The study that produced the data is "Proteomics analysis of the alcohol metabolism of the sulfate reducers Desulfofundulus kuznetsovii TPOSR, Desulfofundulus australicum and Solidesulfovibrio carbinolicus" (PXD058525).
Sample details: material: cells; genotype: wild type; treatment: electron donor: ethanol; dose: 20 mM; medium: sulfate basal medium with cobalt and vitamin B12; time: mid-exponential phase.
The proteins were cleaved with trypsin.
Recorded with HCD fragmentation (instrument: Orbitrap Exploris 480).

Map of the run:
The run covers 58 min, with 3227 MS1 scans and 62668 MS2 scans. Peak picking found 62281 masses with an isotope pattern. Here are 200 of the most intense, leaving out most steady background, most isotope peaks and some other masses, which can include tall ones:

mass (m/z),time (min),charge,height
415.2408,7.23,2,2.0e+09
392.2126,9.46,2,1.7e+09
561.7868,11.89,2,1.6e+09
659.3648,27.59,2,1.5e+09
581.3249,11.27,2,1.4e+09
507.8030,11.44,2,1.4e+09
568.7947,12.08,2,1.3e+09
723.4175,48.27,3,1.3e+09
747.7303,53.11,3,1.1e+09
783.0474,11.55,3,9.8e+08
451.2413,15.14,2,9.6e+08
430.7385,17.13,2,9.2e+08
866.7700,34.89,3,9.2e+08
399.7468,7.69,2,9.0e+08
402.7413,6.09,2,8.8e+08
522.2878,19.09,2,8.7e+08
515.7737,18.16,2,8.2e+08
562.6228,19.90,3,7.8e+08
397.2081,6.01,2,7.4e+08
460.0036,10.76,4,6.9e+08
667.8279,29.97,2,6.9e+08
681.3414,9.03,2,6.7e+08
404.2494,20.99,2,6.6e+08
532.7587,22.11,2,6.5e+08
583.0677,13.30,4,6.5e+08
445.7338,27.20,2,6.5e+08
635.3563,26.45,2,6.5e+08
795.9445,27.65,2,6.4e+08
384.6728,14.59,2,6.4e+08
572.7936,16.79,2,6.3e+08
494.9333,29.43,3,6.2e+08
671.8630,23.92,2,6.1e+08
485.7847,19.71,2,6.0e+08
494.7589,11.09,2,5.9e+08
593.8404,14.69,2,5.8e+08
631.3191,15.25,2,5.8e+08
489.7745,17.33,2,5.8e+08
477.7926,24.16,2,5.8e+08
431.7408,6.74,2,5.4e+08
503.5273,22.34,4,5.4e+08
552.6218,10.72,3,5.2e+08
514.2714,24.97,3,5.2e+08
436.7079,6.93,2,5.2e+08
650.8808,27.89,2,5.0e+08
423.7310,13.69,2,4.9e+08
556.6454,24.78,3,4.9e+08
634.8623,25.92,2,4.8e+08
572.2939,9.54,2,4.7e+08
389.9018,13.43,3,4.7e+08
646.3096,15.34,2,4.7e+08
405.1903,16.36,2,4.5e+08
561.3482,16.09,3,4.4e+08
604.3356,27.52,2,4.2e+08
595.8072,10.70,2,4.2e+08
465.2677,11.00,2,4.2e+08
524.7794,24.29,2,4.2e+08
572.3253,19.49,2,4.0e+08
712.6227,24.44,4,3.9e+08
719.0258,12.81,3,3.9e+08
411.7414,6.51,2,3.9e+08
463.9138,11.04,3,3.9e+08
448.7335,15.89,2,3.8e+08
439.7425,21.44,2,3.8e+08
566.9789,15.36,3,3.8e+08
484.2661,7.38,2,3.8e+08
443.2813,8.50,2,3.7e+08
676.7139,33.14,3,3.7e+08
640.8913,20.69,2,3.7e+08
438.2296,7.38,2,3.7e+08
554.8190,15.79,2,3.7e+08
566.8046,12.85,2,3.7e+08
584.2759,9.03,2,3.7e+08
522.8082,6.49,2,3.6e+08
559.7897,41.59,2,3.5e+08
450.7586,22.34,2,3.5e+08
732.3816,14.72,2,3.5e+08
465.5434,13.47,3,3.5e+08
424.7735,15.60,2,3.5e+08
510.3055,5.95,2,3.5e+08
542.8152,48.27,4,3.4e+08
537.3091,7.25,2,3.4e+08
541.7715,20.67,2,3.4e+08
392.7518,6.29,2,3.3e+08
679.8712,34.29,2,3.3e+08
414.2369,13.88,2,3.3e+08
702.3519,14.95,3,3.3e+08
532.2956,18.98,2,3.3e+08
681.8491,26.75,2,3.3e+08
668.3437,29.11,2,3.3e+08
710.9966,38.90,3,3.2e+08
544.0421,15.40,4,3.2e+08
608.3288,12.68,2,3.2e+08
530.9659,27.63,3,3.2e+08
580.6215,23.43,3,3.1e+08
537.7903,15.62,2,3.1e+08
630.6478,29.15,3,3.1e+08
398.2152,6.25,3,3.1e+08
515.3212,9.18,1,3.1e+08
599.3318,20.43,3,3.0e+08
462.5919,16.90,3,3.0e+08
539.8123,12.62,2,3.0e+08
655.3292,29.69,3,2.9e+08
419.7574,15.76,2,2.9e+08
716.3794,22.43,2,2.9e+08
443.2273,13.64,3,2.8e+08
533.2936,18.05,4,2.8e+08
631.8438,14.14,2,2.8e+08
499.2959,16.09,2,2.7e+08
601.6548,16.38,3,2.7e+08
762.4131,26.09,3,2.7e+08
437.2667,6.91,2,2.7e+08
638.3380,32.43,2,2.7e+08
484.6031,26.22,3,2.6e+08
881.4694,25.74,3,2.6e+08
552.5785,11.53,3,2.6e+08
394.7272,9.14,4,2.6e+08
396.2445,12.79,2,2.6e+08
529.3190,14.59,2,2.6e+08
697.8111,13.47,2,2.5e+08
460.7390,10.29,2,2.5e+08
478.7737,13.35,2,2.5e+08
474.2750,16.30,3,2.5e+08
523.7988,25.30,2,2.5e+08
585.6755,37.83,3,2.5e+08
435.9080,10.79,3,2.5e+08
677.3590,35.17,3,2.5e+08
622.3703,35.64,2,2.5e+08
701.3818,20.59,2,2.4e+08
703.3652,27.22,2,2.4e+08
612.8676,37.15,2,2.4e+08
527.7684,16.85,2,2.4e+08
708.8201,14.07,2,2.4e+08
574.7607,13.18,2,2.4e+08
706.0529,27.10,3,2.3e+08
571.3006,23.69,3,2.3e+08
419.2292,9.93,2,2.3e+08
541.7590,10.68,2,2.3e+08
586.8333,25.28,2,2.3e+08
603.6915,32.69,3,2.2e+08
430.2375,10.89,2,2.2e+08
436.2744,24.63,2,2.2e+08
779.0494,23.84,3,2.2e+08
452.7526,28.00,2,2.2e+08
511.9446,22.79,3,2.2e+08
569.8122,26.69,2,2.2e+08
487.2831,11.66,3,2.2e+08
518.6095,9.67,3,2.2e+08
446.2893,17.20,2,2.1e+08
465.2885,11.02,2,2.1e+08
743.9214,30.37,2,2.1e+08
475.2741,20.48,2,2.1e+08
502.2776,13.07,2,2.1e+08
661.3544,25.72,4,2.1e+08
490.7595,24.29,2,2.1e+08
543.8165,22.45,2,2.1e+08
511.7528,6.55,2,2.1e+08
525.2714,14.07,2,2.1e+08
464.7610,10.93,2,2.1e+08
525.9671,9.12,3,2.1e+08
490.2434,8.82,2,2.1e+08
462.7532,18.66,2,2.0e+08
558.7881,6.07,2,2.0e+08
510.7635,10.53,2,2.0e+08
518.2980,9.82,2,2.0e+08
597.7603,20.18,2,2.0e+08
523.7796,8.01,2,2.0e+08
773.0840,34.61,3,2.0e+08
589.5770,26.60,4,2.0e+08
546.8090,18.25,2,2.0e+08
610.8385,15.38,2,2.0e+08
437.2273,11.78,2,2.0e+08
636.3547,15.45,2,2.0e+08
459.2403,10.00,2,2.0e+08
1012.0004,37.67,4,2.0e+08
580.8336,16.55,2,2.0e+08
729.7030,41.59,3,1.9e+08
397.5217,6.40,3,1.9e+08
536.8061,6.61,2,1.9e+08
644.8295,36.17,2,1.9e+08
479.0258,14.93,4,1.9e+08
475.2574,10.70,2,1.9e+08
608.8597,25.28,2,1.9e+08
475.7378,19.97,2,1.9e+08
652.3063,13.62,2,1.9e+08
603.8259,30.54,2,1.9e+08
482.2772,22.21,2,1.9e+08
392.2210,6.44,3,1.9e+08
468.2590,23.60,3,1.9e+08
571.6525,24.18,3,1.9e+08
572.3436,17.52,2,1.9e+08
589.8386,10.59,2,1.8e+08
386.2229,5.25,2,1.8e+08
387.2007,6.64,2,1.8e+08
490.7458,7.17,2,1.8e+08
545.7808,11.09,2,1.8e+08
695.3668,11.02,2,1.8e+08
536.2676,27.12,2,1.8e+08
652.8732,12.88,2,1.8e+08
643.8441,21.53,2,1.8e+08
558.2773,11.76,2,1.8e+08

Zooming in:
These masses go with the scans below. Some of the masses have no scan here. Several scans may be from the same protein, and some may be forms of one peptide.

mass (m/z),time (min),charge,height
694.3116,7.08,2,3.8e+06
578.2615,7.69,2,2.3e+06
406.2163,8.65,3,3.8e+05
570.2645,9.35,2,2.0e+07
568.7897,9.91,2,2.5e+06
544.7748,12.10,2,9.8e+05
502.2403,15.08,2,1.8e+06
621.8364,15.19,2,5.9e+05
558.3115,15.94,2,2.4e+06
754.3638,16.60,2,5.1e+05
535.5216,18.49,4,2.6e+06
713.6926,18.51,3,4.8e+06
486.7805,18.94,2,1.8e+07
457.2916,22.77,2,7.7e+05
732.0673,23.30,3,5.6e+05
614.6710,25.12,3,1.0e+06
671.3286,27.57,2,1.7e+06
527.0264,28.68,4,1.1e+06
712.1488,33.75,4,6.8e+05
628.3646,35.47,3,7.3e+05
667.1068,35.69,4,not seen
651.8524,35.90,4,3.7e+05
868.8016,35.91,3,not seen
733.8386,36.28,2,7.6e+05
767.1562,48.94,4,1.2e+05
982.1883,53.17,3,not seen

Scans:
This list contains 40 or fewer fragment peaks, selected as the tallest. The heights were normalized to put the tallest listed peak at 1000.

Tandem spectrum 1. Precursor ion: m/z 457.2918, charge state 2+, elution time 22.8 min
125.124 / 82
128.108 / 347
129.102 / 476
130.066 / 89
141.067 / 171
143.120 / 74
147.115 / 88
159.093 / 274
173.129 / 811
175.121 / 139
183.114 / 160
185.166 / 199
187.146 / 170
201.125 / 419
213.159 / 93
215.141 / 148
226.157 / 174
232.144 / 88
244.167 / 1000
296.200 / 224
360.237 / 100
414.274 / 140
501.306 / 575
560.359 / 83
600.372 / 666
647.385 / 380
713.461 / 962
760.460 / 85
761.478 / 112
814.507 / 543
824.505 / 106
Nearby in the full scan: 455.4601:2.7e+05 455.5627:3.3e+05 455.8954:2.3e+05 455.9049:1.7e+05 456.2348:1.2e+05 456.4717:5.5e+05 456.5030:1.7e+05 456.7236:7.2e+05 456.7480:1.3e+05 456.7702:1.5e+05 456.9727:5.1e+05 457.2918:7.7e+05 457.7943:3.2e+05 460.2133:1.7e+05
Fragment matches:
m/z 129.102: y(1)-H2O
m/z 147.115: y(1)
m/z 173.129: a(2)
m/z 183.114: b(2)-H2O
m/z 185.166: int(LV-CO)
m/z 187.146: int(TL-CO)
m/z 201.125: b(2)
m/z 213.159: int(LV)
m/z 215.141: int(TL)
m/z 226.157: y(2)-H2O
m/z 244.167: y(2)
m/z 296.200: b(3)-H2O
m/z 414.274: y(4)
m/z 501.306: y(5)
m/z 600.372: y(6)
m/z 713.461: y(7)
m/z 814.507: y(8)
Top candidate: VTLVSGLPK (firm, 99%)
Source protein: Anti-sigma factor antagonist (C3Y92_16330, A0A4P6HN96, Solidesulfovibrio carbinolicus)

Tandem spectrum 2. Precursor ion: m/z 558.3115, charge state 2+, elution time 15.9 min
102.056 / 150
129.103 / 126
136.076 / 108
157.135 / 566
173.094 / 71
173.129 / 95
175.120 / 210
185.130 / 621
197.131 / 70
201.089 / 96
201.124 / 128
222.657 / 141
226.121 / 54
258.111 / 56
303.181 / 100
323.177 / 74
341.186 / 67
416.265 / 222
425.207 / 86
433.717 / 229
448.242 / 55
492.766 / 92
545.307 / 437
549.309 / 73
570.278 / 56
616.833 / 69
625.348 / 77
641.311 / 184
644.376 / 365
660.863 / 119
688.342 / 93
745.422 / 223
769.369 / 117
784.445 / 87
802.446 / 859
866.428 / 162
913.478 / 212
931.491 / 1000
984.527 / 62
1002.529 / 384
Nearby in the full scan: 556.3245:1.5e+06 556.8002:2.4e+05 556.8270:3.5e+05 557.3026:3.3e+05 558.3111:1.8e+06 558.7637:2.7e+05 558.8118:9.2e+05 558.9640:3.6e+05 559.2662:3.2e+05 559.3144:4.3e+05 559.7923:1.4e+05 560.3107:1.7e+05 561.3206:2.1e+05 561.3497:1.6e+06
Fragment matches:
m/z 102.056: immonium E
m/z 157.135: a(2)
m/z 173.094: int(AE-CO)
m/z 173.129: int(TV-CO)
m/z 175.120: y(1)
m/z 185.130: b(2)
m/z 201.089: int(AE)
m/z 201.124: int(TV)
m/z 258.111: int(AEG)
m/z 303.181: y(2)
m/z 416.265: y(3)
m/z 492.766: y(9)-H2O^2+
m/z 545.307: y(4)
m/z 549.309: p-H2O^2+
m/z 644.376: y(5)
m/z 745.422: y(6)
m/z 802.446: y(7)
m/z 913.478: y(8)-H2O
m/z 931.491: y(8)
m/z 1002.529: y(9)
Top candidate: LAEGTVELQR (firm, 99%)
Source protein: D-lactate dehydrogenase (cytochrome) (C3Y92_11995, A0A4P6HL31, Solidesulfovibrio carbinolicus)
Probable co-eluting peptide: YSPQAMTYR/2 at m/z 558.77, with y(4) 570.278, y(5) 641.311, y(6) 769.369, y(7) 866.428

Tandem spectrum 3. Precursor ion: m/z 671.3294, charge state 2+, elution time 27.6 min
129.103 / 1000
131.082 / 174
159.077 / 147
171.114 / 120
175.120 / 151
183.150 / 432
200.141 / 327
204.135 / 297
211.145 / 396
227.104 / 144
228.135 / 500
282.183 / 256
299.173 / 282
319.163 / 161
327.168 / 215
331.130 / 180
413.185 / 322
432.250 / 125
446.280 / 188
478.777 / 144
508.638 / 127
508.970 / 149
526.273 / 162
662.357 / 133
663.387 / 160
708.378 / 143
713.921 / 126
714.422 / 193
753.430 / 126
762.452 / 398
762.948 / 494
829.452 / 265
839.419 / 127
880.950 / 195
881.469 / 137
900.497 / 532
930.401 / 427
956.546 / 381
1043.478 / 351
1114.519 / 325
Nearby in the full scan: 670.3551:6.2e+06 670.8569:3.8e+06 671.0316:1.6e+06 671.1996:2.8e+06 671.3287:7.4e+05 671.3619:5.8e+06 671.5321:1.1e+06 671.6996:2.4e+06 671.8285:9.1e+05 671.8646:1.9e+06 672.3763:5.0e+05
Fragment matches:
m/z 175.120: y(1)
m/z 200.141: a(2)
m/z 228.135: b(2)
m/z 299.173: b(3)
m/z 930.401: y(8)
m/z 1043.478: y(9)
m/z 1114.519: y(10)
Top candidate: NLALGDDASFYR (good, 90%)
Source protein: D-lactate dehydrogenase (cytochrome) (C3Y92_11995, A0A4P6HL31, Solidesulfovibrio carbinolicus)

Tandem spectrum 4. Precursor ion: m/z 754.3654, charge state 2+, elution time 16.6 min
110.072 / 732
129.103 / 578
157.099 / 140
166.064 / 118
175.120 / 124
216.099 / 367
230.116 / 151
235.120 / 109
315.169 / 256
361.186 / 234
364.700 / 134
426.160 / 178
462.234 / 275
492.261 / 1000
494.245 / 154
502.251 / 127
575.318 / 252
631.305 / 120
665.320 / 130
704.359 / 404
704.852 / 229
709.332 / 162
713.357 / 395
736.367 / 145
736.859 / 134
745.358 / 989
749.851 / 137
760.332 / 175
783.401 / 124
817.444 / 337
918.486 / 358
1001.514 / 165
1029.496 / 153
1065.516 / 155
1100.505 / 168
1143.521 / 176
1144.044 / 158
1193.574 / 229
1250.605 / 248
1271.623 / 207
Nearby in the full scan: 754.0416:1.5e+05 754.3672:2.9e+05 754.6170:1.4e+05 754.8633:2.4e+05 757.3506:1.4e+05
Fragment matches:
m/z 175.120: y(1)
m/z 230.116: a(2)
m/z 361.186: y(3)
m/z 426.160: b(4)-NH3
m/z 462.234: y(4)
m/z 575.318: y(5)
m/z 704.359: y(6)
m/z 745.358: p-H2O^2+
m/z 817.444: y(7)
m/z 918.486: y(8)
m/z 1065.516: y(9)
m/z 1193.574: y(10)
m/z 1250.605: y(11)
Top candidate: QEGQM[+15.9949]TIEITGER (firm, 99%)
Source protein: (Fe-S)-binding protein (C3Y92_10680, A0A4V0YQV9, Solidesulfovibrio carbinolicus)

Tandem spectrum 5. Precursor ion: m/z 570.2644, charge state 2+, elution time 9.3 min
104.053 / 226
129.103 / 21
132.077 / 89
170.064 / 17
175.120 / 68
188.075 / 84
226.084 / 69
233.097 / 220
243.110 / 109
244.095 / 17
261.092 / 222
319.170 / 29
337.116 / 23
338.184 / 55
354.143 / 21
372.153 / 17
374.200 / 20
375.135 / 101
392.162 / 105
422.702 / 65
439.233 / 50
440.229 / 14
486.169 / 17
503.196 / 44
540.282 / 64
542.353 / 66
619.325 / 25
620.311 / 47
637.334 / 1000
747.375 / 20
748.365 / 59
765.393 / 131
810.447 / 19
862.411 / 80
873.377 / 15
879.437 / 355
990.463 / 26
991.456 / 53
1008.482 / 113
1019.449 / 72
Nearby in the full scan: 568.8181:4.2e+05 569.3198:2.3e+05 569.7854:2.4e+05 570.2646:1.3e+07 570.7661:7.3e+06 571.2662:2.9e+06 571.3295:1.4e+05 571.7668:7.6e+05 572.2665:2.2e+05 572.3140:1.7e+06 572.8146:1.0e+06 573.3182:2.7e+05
Fragment matches:
m/z 104.053: immonium M
m/z 175.120: y(1)
m/z 226.084: int(EN-H2O)
m/z 233.097: a(2)
m/z 243.110: int(NQ)
m/z 244.095: int(EN)
m/z 261.092: b(2)
m/z 319.170: y(5)^2+
m/z 338.184: y(2)
m/z 354.143: int(ENQ-H2O)
m/z 372.153: int(ENQ)
m/z 375.135: b(3)
m/z 439.233: y(3)
m/z 486.169: b(4)-NH3
m/z 503.196: b(4)
m/z 540.282: y(4)
m/z 619.325: y(5)-H2O
m/z 620.311: y(5)-NH3
m/z 637.334: y(5)
m/z 748.365: y(6)-NH3
m/z 765.393: y(6)
m/z 862.411: y(7)-NH3
m/z 879.437: y(7)
m/z 990.463: y(8)-H2O
m/z 991.456: y(8)-NH3
m/z 1008.482: y(8)
Top candidate: MENQPTTYR (firm, 99%)
Source protein: (Fe-S)-binding protein (C3Y92_10680, A0A4V0YQV9, Solidesulfovibrio carbinolicus)

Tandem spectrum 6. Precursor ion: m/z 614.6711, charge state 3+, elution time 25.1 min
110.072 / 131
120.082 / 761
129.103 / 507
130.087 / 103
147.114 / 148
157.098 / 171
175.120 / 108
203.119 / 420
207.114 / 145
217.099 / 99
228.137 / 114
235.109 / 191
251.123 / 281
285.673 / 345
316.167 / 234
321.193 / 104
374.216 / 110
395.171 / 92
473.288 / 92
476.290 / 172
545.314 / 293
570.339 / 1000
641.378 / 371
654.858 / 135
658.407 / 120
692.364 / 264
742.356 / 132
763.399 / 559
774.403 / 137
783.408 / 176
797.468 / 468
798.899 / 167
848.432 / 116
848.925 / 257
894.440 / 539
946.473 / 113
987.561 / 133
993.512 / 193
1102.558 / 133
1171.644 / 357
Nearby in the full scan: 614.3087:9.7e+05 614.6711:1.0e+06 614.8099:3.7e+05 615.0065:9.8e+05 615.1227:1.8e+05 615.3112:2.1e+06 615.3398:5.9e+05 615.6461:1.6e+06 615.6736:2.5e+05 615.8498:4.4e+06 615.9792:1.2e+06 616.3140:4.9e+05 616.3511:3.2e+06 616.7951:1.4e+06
Fragment matches:
m/z 129.103: a(2)
m/z 157.098: b(2)
m/z 175.120: y(1)
m/z 228.137: b(3)
m/z 285.673: y(5)^2+
m/z 321.193: y(6)^2+
m/z 374.216: y(3)
m/z 473.288: y(4)
m/z 570.339: y(5)
m/z 641.378: y(6)
m/z 797.468: y(8)
m/z 946.473: b(9)
m/z 1102.558: b(11)
Top candidate: GVAYLQEQGVGVAPVAQR (firm, 99%)
Source protein: (Fe-S)-binding protein (C3Y92_10680, A0A4V0YQV9, Solidesulfovibrio carbinolicus)
Probable co-eluting peptide: FSVMATDISTR/2 at m/z 614.31, with b(2) 235.109, y(4) 476.290, y(6) 692.364, y(7) 763.399, y(8) 894.440, y(9) 993.512

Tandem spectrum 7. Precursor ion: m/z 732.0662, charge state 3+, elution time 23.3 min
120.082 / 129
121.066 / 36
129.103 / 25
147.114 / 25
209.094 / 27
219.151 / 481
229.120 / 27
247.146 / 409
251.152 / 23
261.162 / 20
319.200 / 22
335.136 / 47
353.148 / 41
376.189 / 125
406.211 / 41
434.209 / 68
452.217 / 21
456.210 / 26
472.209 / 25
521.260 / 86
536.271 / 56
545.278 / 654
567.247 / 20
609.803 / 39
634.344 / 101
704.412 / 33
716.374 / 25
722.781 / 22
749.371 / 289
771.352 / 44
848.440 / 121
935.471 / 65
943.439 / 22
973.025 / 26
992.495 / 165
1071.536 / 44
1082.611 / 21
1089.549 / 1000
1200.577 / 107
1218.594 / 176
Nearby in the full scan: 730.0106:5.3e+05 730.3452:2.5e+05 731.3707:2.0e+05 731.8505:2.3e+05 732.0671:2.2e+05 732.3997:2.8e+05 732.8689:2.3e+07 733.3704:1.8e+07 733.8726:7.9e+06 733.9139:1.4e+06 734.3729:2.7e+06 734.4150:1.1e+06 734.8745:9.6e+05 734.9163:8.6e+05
Fragment matches:
m/z 251.152: b(2)
m/z 716.374: y(7)
m/z 1082.611: y(11)
Top candidate: IHPGAGHISLEPGVIGAEANVR (tentative, 55%); else TPGDTDLLHKIFRAMHTIK (speculative, 10%); else anything else (speculative, 35%)
More than one sequence is compatible with the scan.
Source protein: D-lactate dehydrogenase (cytochrome) (C3Y92_11995, A0A4P6HL31, Solidesulfovibrio carbinolicus), if the peptide is right
Probable co-eluting peptide: FVEPGSVDLSDTAK/2 at m/z 732.87, with y(1) 147.114, b(2) 247.146, y(3) 319.200, b(3) 376.189, y(5) 521.260, y(6) 634.344, y(7) 749.371, y(8) 848.440, y(9) 935.471, y(10) 992.495, y(11) 1089.549

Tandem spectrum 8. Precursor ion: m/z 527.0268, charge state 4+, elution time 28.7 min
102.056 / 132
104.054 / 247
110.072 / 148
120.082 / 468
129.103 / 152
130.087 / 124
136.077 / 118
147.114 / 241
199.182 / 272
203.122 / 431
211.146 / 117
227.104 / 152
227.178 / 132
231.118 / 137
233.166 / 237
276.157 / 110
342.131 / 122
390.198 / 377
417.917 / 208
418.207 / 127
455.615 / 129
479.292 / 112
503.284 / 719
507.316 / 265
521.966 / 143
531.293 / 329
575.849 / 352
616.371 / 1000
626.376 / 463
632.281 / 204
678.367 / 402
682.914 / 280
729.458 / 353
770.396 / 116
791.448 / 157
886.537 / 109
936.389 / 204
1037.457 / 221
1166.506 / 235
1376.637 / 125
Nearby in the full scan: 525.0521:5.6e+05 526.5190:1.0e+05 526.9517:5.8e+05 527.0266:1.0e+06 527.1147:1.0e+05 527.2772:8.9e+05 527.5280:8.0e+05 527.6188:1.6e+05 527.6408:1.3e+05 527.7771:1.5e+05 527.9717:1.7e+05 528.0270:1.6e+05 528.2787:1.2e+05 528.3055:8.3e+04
Fragment matches: nothing assigned
Top candidate: none found

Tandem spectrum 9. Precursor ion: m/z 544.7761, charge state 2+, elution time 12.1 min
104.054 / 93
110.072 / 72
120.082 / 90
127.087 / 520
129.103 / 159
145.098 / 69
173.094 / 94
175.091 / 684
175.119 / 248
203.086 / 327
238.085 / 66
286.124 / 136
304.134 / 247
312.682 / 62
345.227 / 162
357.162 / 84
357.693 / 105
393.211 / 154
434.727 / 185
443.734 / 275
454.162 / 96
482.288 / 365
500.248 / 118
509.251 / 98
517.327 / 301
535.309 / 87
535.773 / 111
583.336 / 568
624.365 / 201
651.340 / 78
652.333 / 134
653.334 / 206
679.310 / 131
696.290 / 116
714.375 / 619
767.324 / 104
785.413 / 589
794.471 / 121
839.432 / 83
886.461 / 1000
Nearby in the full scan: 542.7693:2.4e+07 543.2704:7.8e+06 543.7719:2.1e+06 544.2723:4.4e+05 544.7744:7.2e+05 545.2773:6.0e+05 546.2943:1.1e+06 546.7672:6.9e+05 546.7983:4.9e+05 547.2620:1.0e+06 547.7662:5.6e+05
Fragment matches:
m/z 104.054: immonium M
m/z 110.072: immonium H
m/z 145.098: int(TA-CO)
m/z 173.094: int(TA)
m/z 175.091: a(2)
m/z 175.119: y(1)
m/z 203.086: b(2)
m/z 286.124: b(3)-H2O
m/z 304.134: b(3)
m/z 345.227: y(3)
m/z 357.162: b(4)-H2O
m/z 357.693: y(6)^2+
m/z 393.211: y(7)^2+
m/z 434.727: y(8)-H2O^2+
m/z 443.734: y(8)^2+
m/z 482.288: y(4)
m/z 500.248: y(9)-H2O^2+
m/z 509.251: y(9)^2+
m/z 535.773: p-H2O^2+
m/z 583.336: y(5)
m/z 714.375: y(6)
m/z 785.413: y(7)
m/z 886.461: y(8)
Top candidate: AMTAMTHGLR (firm, 99%)
Source protein: D-lactate dehydrogenase (cytochrome) (C3Y92_11995, A0A4P6HL31, Solidesulfovibrio carbinolicus)

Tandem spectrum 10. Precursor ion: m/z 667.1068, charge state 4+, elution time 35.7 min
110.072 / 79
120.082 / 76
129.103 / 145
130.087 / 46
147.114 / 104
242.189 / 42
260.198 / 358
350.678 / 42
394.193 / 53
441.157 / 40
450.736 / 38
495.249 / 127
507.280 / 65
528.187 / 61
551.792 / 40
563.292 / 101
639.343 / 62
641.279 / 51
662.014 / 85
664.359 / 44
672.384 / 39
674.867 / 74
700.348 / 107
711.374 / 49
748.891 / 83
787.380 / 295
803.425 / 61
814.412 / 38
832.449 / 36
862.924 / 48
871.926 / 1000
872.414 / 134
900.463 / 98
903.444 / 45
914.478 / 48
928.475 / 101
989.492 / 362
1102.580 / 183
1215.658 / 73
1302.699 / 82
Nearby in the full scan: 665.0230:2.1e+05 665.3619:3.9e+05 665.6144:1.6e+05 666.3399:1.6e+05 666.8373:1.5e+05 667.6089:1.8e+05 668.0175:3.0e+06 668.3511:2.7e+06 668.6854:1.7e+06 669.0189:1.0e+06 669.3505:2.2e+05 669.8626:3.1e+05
Fragment matches:
m/z 110.072: immonium H
m/z 120.082: immonium F
m/z 129.103: y(1)-H2O
m/z 130.087: y(1)-NH3
m/z 147.114: y(1)
m/z 639.343: y(12)^2+
m/z 664.359: y(6)
m/z 674.867: y(13)^2+
m/z 832.449: y(16)^2+
m/z 903.444: b(8)
Top candidate: FVADHYGLVTTLASGGLWLSHGVHK (good, 90%)
Source protein: D-lactate dehydrogenase (cytochrome) (C3Y92_11995, A0A4P6HL31, Solidesulfovibrio carbinolicus)

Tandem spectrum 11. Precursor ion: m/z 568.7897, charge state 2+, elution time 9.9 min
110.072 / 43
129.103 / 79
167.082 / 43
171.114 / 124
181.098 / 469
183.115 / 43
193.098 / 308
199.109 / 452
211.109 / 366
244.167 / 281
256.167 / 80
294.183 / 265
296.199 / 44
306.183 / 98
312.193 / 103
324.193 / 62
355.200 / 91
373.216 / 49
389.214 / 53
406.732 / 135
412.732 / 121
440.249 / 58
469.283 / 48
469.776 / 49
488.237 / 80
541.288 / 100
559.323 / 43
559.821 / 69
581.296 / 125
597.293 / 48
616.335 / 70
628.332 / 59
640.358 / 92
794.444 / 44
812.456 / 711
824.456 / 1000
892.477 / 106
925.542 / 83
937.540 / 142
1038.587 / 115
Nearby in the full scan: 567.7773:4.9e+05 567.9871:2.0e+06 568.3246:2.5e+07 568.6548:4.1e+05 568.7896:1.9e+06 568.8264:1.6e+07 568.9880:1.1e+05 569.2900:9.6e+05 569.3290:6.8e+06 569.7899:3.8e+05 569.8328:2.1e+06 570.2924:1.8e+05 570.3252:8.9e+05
Fragment matches:
m/z 110.072: immonium H
m/z 389.214: y(7)^2+
m/z 541.288: y(5)
m/z 640.358: y(6)
Top candidate: MDLHVTAHGR (good, 90%)
Source protein: Anti-sigma factor antagonist (C3Y92_16330, A0A4P6HN96, Solidesulfovibrio carbinolicus)

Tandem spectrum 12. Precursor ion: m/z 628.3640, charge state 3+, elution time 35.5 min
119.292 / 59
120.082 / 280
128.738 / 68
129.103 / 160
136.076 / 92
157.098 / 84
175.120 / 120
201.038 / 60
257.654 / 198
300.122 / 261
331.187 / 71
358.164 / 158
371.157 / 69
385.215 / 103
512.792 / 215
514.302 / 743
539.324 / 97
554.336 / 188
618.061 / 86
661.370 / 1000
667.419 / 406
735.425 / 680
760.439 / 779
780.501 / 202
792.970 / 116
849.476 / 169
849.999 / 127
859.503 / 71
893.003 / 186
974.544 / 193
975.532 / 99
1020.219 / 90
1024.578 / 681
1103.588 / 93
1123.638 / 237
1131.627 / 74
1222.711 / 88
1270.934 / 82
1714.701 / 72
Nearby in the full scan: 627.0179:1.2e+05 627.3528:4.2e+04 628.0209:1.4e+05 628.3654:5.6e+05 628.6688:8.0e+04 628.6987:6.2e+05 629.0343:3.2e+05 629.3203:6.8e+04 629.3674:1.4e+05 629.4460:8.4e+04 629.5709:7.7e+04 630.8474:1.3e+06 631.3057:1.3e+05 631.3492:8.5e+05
Fragment matches:
m/z 120.082: immonium F
m/z 175.120: y(1)
m/z 257.654: y(4)^2+
m/z 331.187: y(5)^2+
m/z 358.164: int(IED)
m/z 512.792: b(10)^2+
m/z 514.302: y(4)
m/z 539.324: int(PGTAVI)
m/z 554.336: b(6)
m/z 661.370: y(5)
m/z 667.419: b(7)
m/z 760.439: y(6)
m/z 780.501: b(8)
m/z 859.503: y(7)
m/z 974.544: y(8)
m/z 1024.578: b(10)
m/z 1103.588: y(9)
m/z 1123.638: b(11)
m/z 1222.711: b(12)
Top candidate: KPGTAVIIEDVVFPIER (firm, 99%)
Source protein: D-lactate dehydrogenase (cytochrome) (C3Y92_11995, A0A4P6HL31, Solidesulfovibrio carbinolicus)

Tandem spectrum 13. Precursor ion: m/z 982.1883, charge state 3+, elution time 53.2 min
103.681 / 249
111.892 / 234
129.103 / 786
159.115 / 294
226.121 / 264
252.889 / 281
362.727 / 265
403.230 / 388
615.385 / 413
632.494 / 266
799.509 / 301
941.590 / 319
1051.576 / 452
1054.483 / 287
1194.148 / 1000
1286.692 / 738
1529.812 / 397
Fragment matches:
m/z 159.115: a(2)
m/z 403.230: y(3)
m/z 615.385: y(5)
m/z 799.509: y(7)
m/z 941.590: y(9)
m/z 1286.692: y(12)
Top candidate: SVEDKPGMPAYLKELSEEAAAILVEVR (tentative, 60%); else anything else (tentative, 40%)
Source protein: D-lactate dehydrogenase (cytochrome) (C3Y92_11995, A0A4P6HL31, Solidesulfovibrio carbinolicus), if the peptide is right

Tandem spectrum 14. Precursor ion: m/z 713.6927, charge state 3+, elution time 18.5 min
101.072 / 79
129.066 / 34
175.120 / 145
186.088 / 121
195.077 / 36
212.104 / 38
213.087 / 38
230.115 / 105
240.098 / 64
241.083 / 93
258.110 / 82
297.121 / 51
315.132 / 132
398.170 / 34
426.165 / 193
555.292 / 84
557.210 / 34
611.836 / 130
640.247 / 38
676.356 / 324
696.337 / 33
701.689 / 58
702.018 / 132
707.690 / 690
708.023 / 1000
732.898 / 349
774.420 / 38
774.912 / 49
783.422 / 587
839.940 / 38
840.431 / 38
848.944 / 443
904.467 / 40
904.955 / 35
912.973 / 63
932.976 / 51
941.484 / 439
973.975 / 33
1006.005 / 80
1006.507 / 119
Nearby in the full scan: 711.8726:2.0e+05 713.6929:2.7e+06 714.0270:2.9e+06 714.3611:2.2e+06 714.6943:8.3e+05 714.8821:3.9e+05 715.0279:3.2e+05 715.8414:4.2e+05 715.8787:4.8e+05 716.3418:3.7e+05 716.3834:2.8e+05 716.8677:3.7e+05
Fragment matches:
m/z 101.072: a(1)
m/z 175.120: y(1)
m/z 186.088: int(GQ)
m/z 230.115: a(2)
m/z 240.098: b(2)-H2O
m/z 241.083: b(2)-NH3
m/z 258.110: b(2)
m/z 297.121: b(3)-H2O
m/z 315.132: b(3)
m/z 426.165: b(4)-NH3
m/z 555.292: y(9)^2+
m/z 557.210: b(5)-NH3
m/z 611.836: y(10)^2+
m/z 676.356: y(11)^2+
m/z 707.690: p-H2O^3+
m/z 708.023: p-NH3^3+
m/z 732.898: y(12)^2+
m/z 774.420: y(13)-H2O^2+
m/z 774.912: y(13)-NH3^2+
m/z 783.422: y(13)^2+
m/z 839.940: y(14)-H2O^2+
m/z 840.431: y(14)-NH3^2+
m/z 848.944: y(14)^2+
m/z 904.467: y(15)-NH3^2+
m/z 912.973: y(15)^2+
m/z 932.976: y(16)-NH3^2+
m/z 941.484: y(16)^2+
m/z 973.975: b(17)-H2O^2+
m/z 1006.005: y(17)^2+
m/z 1006.507: y(17)^2+ isotope
Top candidate: QEGQMTIEITGEREAYKR (firm, 99%)
Source protein: (Fe-S)-binding protein (C3Y92_10680, A0A4V0YQV9, Solidesulfovibrio carbinolicus)

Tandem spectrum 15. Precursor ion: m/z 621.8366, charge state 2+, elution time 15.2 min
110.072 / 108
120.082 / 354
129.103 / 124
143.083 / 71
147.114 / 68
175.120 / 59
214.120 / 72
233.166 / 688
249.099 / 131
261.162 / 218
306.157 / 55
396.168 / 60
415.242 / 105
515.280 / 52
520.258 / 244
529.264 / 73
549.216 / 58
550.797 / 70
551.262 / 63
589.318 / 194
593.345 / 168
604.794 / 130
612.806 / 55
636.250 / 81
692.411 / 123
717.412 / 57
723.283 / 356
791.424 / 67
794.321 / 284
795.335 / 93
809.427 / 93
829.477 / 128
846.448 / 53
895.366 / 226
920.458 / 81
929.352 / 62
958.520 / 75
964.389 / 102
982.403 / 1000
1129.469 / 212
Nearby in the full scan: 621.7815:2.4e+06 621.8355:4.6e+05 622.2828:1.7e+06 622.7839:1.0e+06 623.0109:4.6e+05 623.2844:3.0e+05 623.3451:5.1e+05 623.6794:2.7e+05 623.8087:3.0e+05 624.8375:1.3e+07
Fragment matches:
m/z 110.072: immonium H
m/z 120.082: immonium F
m/z 143.083: b(2)
m/z 175.120: y(1)
m/z 214.120: b(3)
m/z 415.242: y(7)^2+
m/z 515.280: y(9)^2+
m/z 550.797: y(10)^2+
m/z 551.262: b(6)
m/z 593.345: y(5)
m/z 692.411: y(6)
m/z 829.477: y(7)
m/z 958.520: y(8)
Top candidate: AAAAEHVAVTFR (firm, 99%)
Source protein: D-lactate dehydrogenase (cytochrome) (C3Y92_11995, A0A4P6HL31, Solidesulfovibrio carbinolicus)

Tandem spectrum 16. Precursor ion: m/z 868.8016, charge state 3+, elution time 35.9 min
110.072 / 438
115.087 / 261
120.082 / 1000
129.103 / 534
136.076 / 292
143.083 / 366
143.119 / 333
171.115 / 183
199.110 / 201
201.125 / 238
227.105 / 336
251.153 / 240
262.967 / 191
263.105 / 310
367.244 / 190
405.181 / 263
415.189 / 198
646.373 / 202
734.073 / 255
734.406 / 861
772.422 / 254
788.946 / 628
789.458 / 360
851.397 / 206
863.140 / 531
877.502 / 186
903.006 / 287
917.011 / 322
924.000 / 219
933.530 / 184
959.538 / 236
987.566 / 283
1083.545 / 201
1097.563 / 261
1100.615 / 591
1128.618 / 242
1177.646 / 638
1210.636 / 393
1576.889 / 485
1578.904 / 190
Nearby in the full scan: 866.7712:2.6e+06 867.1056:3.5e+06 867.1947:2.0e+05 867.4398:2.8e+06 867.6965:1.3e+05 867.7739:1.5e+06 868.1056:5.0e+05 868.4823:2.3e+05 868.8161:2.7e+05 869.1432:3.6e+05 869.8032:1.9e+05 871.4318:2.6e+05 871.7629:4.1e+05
Fragment matches:
m/z 110.072: immonium H
m/z 115.087: a(2)
m/z 120.082: immonium F
m/z 129.103: y(1)-H2O
m/z 143.083: b(2)
m/z 405.181: b(4)
m/z 772.422: y(21)^3+
m/z 788.946: y(14)^2+
m/z 987.566: y(18)^2+
m/z 1097.563: y(9)
m/z 1100.615: y(20)^2+
m/z 1576.889: y(14)
Top candidate: AAFDPEGILNPGVILNDDKEVHLK (good, 90%)
Source protein: D-lactate dehydrogenase (cytochrome) (C3Y92_11995, A0A4P6HL31, Solidesulfovibrio carbinolicus)

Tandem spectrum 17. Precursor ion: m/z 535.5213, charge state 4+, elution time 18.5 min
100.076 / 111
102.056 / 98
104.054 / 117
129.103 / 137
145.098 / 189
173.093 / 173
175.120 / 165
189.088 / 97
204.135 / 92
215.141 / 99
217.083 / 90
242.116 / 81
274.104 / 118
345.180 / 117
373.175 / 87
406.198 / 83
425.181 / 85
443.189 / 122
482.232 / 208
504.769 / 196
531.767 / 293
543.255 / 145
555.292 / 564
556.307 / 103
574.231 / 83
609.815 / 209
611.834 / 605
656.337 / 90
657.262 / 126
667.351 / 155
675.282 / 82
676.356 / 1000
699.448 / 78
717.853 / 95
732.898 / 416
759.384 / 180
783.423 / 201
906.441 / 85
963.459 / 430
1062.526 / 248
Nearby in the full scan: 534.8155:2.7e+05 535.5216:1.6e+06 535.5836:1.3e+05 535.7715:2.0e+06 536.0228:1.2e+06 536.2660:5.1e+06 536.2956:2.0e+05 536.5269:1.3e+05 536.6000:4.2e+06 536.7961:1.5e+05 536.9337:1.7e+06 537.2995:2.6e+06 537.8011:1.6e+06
The same neutral mass as scan 14, in a different charge state and at about the same time. The peaks in common include that scan's y(1), y(9)^2+, y(10)^2+, y(11)^2+, y(12)^2+ and y(13)^2+.
Fragment matches:
m/z 102.056: immonium E
m/z 104.054: immonium M
m/z 175.120: y(1)
m/z 215.141: int(TI)
m/z 425.181: b(4)-H2O
m/z 443.189: b(4)
m/z 504.769: y(8)^2+
m/z 555.292: y(9)^2+
m/z 574.231: b(5)
m/z 611.834: y(10)^2+
m/z 667.351: y(11)-H2O^2+
m/z 675.282: b(6)
m/z 676.356: y(11)^2+
m/z 732.898: y(12)^2+
m/z 783.423: y(13)^2+
Top candidate: QEGQMTIEITGEREAYKR (good, 90%)
Source protein: (Fe-S)-binding protein (C3Y92_10680, A0A4V0YQV9, Solidesulfovibrio carbinolicus)

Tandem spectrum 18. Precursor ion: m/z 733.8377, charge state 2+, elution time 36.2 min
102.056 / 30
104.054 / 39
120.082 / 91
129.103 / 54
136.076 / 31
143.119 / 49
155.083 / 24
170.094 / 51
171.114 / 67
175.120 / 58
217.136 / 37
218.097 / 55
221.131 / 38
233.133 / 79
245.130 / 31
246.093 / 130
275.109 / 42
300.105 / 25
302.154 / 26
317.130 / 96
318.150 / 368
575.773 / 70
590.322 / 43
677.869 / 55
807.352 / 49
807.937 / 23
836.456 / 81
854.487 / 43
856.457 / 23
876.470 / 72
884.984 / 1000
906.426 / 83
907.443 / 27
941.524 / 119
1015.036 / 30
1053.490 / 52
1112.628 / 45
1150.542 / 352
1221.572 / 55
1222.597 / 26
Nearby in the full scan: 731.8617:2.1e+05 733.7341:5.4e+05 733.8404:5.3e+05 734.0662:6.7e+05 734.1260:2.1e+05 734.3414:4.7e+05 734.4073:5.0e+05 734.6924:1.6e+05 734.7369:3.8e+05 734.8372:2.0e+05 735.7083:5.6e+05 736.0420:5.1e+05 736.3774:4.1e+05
Fragment matches:
m/z 102.056: immonium E
m/z 104.054: immonium M
m/z 120.082: immonium F
m/z 175.120: y(1)
m/z 218.097: a(2)
m/z 246.093: b(2)
m/z 300.105: b(3)-NH3
m/z 317.130: b(3)
m/z 575.773: y(9)^2+
m/z 807.352: y(6)
m/z 906.426: y(7)
m/z 1053.490: y(8)
m/z 1150.542: y(9)
m/z 1221.572: y(10)
Top candidate: NMAPFVEMEWGR (firm, 99%)
Source protein: D-lactate dehydrogenase (cytochrome) (C3Y92_11995, A0A4P6HL31, Solidesulfovibrio carbinolicus)

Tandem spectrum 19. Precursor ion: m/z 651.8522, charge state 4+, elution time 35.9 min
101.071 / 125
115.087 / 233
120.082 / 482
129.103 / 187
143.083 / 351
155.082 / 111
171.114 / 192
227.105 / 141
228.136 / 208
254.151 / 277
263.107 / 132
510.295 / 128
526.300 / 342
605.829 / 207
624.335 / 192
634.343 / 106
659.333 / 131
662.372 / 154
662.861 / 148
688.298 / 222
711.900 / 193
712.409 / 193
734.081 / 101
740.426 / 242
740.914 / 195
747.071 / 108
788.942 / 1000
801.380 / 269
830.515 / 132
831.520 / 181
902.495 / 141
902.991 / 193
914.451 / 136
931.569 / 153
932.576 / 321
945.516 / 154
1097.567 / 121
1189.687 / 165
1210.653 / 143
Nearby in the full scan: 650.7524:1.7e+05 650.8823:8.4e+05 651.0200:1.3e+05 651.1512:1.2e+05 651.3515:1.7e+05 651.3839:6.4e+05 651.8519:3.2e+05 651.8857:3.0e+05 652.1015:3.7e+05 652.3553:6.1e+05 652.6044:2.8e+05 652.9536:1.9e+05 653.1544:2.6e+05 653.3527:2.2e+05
Same neutral mass as scan 16, in a different charge state and at about the same time. Shared peaks include that scan's b(2), y(9) and y(14)^2+.
Fragment matches:
m/z 115.087: a(2)
m/z 120.082: immonium F
m/z 129.103: y(1)-H2O
m/z 143.083: b(2)
m/z 155.082: int(PG)
m/z 171.114: int(GI)
m/z 227.105: int(PE)
m/z 228.136: int(LN)
m/z 254.151: int(PGV)
m/z 263.107: int(FD)
m/z 510.295: int(PEGIL)
m/z 526.300: y(14)^3+
m/z 605.829: y(10)^2+
m/z 624.335: int(PEGILN)
m/z 662.372: y(11)^2+
m/z 688.298: b(7)
m/z 711.900: y(12)^2+
m/z 734.081: y(20)^3+
m/z 740.426: y(13)^2+
m/z 788.942: y(14)^2+
m/z 801.380: b(8)
m/z 902.495: y(16)^2+
m/z 902.991: y(16)^2+ isotope
m/z 914.451: b(9)
m/z 1097.567: y(9)
m/z 1210.653: y(10)
Top candidate: AAFDPEGILNPGVILNDDKEVHLK (good, 90%)
Source protein: D-lactate dehydrogenase (cytochrome) (C3Y92_11995, A0A4P6HL31, Solidesulfovibrio carbinolicus)

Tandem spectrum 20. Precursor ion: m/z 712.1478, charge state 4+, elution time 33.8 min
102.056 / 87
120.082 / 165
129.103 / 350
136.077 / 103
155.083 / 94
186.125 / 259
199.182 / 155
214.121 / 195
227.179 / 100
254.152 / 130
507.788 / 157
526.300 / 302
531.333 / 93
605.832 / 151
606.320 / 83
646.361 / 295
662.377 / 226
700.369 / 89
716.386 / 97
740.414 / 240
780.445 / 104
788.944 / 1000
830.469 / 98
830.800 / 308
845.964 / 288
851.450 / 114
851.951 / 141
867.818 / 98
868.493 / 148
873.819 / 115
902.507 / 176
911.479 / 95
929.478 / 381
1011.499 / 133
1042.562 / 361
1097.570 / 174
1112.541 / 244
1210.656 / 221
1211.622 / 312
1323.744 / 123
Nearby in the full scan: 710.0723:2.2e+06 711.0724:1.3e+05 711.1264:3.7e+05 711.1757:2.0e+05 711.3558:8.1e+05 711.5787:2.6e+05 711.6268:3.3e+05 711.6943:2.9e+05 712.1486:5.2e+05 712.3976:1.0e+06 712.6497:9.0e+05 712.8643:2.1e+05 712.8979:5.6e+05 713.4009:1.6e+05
Against scan 16, the neutral mass is about 241.18 Da heavier. Shared peaks include that scan's y(9) and y(14)^2+. Shifted by that mass: that scan's b(4) to 646.361 (b(6) here).
Fragment matches:
m/z 102.056: immonium E
m/z 120.082: immonium F
m/z 129.103: y(1)-H2O
m/z 155.083: int(PG)
m/z 199.182: int(IL-CO)
m/z 227.179: int(IL)
m/z 254.152: int(PGV)
m/z 526.300: y(14)^3+
m/z 531.333: b(5)
m/z 605.832: y(10)^2+
m/z 646.361: b(6)
m/z 662.377: y(11)^2+
m/z 740.414: y(13)^2+
m/z 788.944: y(14)^2+
m/z 845.964: y(15)^2+
m/z 868.493: y(7)
m/z 902.507: y(16)^2+
m/z 911.479: b(9)-H2O
m/z 929.478: b(9)
m/z 1042.562: b(10)
m/z 1097.570: y(9)
m/z 1210.656: y(10)
m/z 1323.744: y(11)
Top candidate: LKAAFDPEGILNPGVILNDDKEVHLK (good, 90%)
Source protein: D-lactate dehydrogenase (cytochrome) (C3Y92_11995, A0A4P6HL31, Solidesulfovibrio carbinolicus)

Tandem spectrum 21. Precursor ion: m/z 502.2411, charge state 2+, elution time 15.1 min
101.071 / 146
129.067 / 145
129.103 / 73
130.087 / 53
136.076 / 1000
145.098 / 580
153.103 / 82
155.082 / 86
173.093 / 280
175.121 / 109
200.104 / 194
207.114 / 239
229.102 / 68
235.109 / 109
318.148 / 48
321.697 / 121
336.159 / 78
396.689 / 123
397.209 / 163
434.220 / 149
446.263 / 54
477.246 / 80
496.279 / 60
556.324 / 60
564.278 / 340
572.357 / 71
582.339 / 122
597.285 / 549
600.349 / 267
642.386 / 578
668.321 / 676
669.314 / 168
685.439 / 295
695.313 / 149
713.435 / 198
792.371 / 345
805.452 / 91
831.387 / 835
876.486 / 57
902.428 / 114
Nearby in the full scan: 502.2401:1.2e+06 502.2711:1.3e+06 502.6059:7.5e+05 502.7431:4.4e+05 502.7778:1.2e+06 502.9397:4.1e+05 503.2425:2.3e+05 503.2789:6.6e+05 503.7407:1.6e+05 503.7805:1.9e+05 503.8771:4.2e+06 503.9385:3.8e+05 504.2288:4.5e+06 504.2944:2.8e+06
Fragment matches:
m/z 101.071: immonium Q
m/z 136.076: immonium Y
m/z 145.098: a(2)
m/z 155.082: b(2)-H2O
m/z 173.093: b(2)
m/z 175.121: y(1)
m/z 207.114: int(AY-CO)
m/z 235.109: int(AY)
m/z 318.148: b(3)-H2O
m/z 336.159: b(3)
m/z 434.220: y(3)
m/z 597.285: y(4)
m/z 668.321: y(5)
m/z 831.387: y(6)
m/z 902.428: y(7)
Top candidate: TAYAYMQR (firm, 99%)
Source protein: D-lactate dehydrogenase (cytochrome) (C3Y92_11995, A0A4P6HL31, Solidesulfovibrio carbinolicus)

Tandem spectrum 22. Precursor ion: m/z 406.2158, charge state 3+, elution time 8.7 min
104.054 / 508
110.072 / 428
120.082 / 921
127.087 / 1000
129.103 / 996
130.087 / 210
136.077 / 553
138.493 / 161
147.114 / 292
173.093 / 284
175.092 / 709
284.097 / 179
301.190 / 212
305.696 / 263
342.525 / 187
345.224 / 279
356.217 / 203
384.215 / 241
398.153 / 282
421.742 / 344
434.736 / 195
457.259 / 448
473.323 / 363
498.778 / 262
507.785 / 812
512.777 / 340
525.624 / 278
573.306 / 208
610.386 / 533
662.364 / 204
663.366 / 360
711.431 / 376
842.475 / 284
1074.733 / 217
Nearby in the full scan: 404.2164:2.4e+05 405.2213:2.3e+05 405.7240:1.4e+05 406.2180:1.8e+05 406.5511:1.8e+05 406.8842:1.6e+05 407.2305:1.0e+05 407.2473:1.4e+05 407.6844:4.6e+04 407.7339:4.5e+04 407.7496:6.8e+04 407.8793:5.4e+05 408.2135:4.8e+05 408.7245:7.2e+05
Compared with scan 9, the neutral mass is about 128.09 Da heavier. Moved by the same mass, divided by the ion's charge: scan 9's y(3) to 473.323 (y(4) here), y(4) to 610.386 (y(5) here), y(5) to 711.431 (y(6) here), y(6) to 842.475 (y(7) here), y(6)^2+ to 421.742 (y(7)^2+ here).
Fragment matches:
m/z 104.054: immonium M
m/z 110.072: immonium H
m/z 129.103: y(1)-H2O
m/z 130.087: y(1)-NH3
m/z 147.114: y(1)
m/z 173.093: int(TA)
m/z 175.092: a(2)
m/z 305.696: y(5)^2+
m/z 356.217: y(6)^2+
m/z 421.742: y(7)^2+
m/z 457.259: y(8)^2+
m/z 473.323: y(4)
m/z 498.778: y(9)-H2O^2+
m/z 507.785: y(9)^2+
m/z 573.306: y(10)^2+
m/z 610.386: y(5)
m/z 711.431: y(6)
m/z 842.475: y(7)
Top candidate: AMTAMTHGLRK (firm, 99%)
Source protein: D-lactate dehydrogenase (cytochrome) (C3Y92_11995, A0A4P6HL31, Solidesulfovibrio carbinolicus)

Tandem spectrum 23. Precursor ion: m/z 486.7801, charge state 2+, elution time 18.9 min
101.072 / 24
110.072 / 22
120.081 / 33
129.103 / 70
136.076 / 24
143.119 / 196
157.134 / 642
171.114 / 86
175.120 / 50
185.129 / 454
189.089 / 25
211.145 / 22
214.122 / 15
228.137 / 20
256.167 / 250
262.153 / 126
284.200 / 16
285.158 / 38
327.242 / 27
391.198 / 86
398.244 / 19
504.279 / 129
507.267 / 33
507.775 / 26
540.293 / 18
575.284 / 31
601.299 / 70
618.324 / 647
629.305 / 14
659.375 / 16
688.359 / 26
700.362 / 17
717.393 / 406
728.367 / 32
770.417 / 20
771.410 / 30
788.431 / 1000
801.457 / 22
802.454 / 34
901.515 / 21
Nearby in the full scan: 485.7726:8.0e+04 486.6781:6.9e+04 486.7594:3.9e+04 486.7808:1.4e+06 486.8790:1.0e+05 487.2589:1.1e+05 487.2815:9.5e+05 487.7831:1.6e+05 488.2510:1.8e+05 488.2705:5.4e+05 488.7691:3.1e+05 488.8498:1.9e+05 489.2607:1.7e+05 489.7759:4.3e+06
Fragment matches:
m/z 143.119: int(AV-CO)
m/z 157.134: a(2)
m/z 171.114: int(AV)
m/z 175.120: y(1)
m/z 185.129: b(2)
m/z 228.137: int(NL)
m/z 256.167: b(3)
m/z 262.153: y(2)
m/z 284.200: int(LAV)
m/z 285.158: int(AVN)
m/z 391.198: y(3)
m/z 398.244: int(LAVN)
m/z 504.279: y(4)
m/z 601.299: y(5)-NH3
m/z 618.324: y(5)
m/z 700.362: y(6)-NH3
m/z 717.393: y(6)
m/z 770.417: y(7)-H2O
m/z 771.410: y(7)-NH3
m/z 788.431: y(7)
m/z 901.515: y(8)
Top candidate: ALAVNLESR (firm, 99%)
Source protein: (Fe-S)-binding protein (C3Y92_10680, A0A4V0YQV9, Solidesulfovibrio carbinolicus)

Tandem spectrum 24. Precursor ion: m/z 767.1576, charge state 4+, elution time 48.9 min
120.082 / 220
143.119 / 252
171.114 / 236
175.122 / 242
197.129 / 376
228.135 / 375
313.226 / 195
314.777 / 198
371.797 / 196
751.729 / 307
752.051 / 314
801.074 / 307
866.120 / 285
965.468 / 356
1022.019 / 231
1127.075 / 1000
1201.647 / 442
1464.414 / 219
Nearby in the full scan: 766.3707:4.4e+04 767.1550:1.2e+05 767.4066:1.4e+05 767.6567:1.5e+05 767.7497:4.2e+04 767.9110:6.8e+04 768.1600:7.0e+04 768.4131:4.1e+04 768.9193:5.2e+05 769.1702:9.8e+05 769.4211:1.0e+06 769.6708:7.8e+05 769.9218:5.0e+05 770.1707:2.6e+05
Fragment matches:
m/z 120.082: immonium F
m/z 143.119: a(2)
m/z 171.114: b(2)
m/z 175.122: y(1)
m/z 197.129: int(PV)
m/z 228.135: b(3)
m/z 751.729: y(18)^3+
m/z 866.120: y(21)^3+
m/z 965.468: y(15)^2+
m/z 1022.019: y(16)^2+
m/z 1127.075: y(18)^2+
Top candidate: VAGIEPVFPLIFMDGKDDYEKLWNIR (good, 90%)
Source protein: D-lactate dehydrogenase (cytochrome) (C3Y92_11995, A0A4P6HL31, Solidesulfovibrio carbinolicus)

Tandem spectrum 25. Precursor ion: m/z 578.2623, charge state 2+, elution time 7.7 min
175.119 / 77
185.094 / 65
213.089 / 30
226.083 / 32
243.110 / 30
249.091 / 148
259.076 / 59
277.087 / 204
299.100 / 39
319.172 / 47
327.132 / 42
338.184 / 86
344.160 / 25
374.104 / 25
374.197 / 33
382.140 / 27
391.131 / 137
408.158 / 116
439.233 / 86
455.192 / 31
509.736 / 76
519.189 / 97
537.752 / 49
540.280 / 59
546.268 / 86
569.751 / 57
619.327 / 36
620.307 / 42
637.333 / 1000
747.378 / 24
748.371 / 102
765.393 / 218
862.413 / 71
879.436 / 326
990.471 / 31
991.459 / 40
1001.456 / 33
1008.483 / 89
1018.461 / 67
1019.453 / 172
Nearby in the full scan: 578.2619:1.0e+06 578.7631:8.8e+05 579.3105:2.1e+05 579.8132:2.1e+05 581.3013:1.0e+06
Compared with scan 5, the neutral mass is about 16.00 Da heavier. Recurring here: scan 5's y(2), y(3), y(4), y(5), y(5)^2+, y(6), y(7) and y(8). Shifted by that mass: scan 5's b(2) to 277.087, b(3) to 391.131, b(4) to 519.189.
Fragment matches:
m/z 175.119: y(1)
m/z 213.089: b(2)-CH4SO
m/z 243.110: int(NQ)
m/z 249.091: a(2)
m/z 259.076: b(2)-H2O
m/z 277.087: b(2)
m/z 319.172: y(5)^2+
m/z 327.132: b(3)-CH4SO
m/z 338.184: y(2)
m/z 374.104: b(3)-NH3
m/z 374.197: y(6)-H2O^2+
m/z 391.131: b(3)
m/z 439.233: y(3)
m/z 455.192: b(4)-CH4SO
m/z 519.189: b(4)
m/z 540.280: y(4)
m/z 569.751: p-NH3^2+
m/z 619.327: y(5)-H2O
m/z 620.307: y(5)-NH3
m/z 637.333: y(5)
m/z 747.378: y(6)-H2O
m/z 748.371: y(6)-NH3
m/z 765.393: y(6)
m/z 862.413: y(7)-NH3
m/z 879.436: y(7)
m/z 990.471: y(8)-H2O
m/z 991.459: y(8)-NH3
m/z 1008.483: y(8)
Top candidate: M[+15.9949]ENQPTTYR (firm, 99%)
Source protein: (Fe-S)-binding protein (C3Y92_10680, A0A4V0YQV9, Solidesulfovibrio carbinolicus)

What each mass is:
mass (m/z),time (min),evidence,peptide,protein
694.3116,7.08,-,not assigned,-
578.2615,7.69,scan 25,M[+15.9949]ENQPTTYR,(Fe-S)-binding protein (A0A4V0YQV9)
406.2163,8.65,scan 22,AMTAMTHGLRK,D-lactate dehydrogenase (cytochrome) (A0A4P6HL31)
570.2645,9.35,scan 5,MENQPTTYR,(Fe-S)-binding protein (A0A4V0YQV9)
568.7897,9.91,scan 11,MDLHVTAHGR,Anti-sigma factor antagonist (A0A4P6HN96)
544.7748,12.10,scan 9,AMTAMTHGLR,D-lactate dehydrogenase (cytochrome) (A0A4P6HL31)
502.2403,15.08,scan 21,TAYAYMQR,D-lactate dehydrogenase (cytochrome) (A0A4P6HL31)
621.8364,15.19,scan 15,AAAAEHVAVTFR,D-lactate dehydrogenase (cytochrome) (A0A4P6HL31)
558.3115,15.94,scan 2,LAEGTVELQR,D-lactate dehydrogenase (cytochrome) (A0A4P6HL31)
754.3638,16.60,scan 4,QEGQM[+15.9949]TIEITGER,(Fe-S)-binding protein (A0A4V0YQV9)
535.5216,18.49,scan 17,QEGQMTIEITGEREAYKR,(Fe-S)-binding protein (A0A4V0YQV9)
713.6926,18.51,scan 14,QEGQMTIEITGEREAYKR,(Fe-S)-binding protein (A0A4V0YQV9)
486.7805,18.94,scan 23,ALAVNLESR,(Fe-S)-binding protein (A0A4V0YQV9)
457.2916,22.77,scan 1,VTLVSGLPK,Anti-sigma factor antagonist (A0A4P6HN96)
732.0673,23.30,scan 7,IHPGAGHISLEPGVIGAEANVR (uncertain),"D-lactate dehydrogenase (cytochrome) (A0A4P6HL31), if the peptide is right"
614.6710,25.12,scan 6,GVAYLQEQGVGVAPVAQR,(Fe-S)-binding protein (A0A4V0YQV9)
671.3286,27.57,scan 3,NLALGDDASFYR,D-lactate dehydrogenase (cytochrome) (A0A4P6HL31)
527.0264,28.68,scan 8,not assigned,-
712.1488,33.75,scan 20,LKAAFDPEGILNPGVILNDDKEVHLK,D-lactate dehydrogenase (cytochrome) (A0A4P6HL31)
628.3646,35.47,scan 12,KPGTAVIIEDVVFPIER,D-lactate dehydrogenase (cytochrome) (A0A4P6HL31)
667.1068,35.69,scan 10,FVADHYGLVTTLASGGLWLSHGVHK,D-lactate dehydrogenase (cytochrome) (A0A4P6HL31)
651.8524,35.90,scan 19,AAFDPEGILNPGVILNDDKEVHLK,D-lactate dehydrogenase (cytochrome) (A0A4P6HL31)
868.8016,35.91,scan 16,AAFDPEGILNPGVILNDDKEVHLK,D-lactate dehydrogenase (cytochrome) (A0A4P6HL31)
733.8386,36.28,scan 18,NMAPFVEMEWGR,D-lactate dehydrogenase (cytochrome) (A0A4P6HL31)
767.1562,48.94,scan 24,VAGIEPVFPLIFMDGKDDYEKLWNIR,D-lactate dehydrogenase (cytochrome) (A0A4P6HL31)
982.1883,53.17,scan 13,SVEDKPGMPAYLKELSEEAAAILVEVR (uncertain),"D-lactate dehydrogenase (cytochrome) (A0A4P6HL31), if the peptide is right"

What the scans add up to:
- Scans 1 and 11: 2 peptides of Anti-sigma factor antagonist (C3Y92_16330, A0A4P6HN96, Solidesulfovibrio carbinolicus). These scans cover residues 1-19 of its 113 residues.
- Scans 2, 3, 9, 10, 12, 15, 16, 18, 19, 20, 21, 22 and 24: 12 peptides of D-lactate dehydrogenase (cytochrome) (C3Y92_11995, A0A4P6HL31, Solidesulfovibrio carbinolicus). These scans cover residues 37-48, 69-80, 361-386, 398-424, 490-535, 644-668 and 674-684 of its 948 residues. Scans 7 and 13 may belong here too.
- Scans 4, 5, 6, 14, 17, 23 and 25: 5 peptides of (Fe-S)-binding protein (C3Y92_10680, A0A4V0YQV9, Solidesulfovibrio carbinolicus). These scans cover residues 1-9, 48-83 and 105-113 of its 146 residues.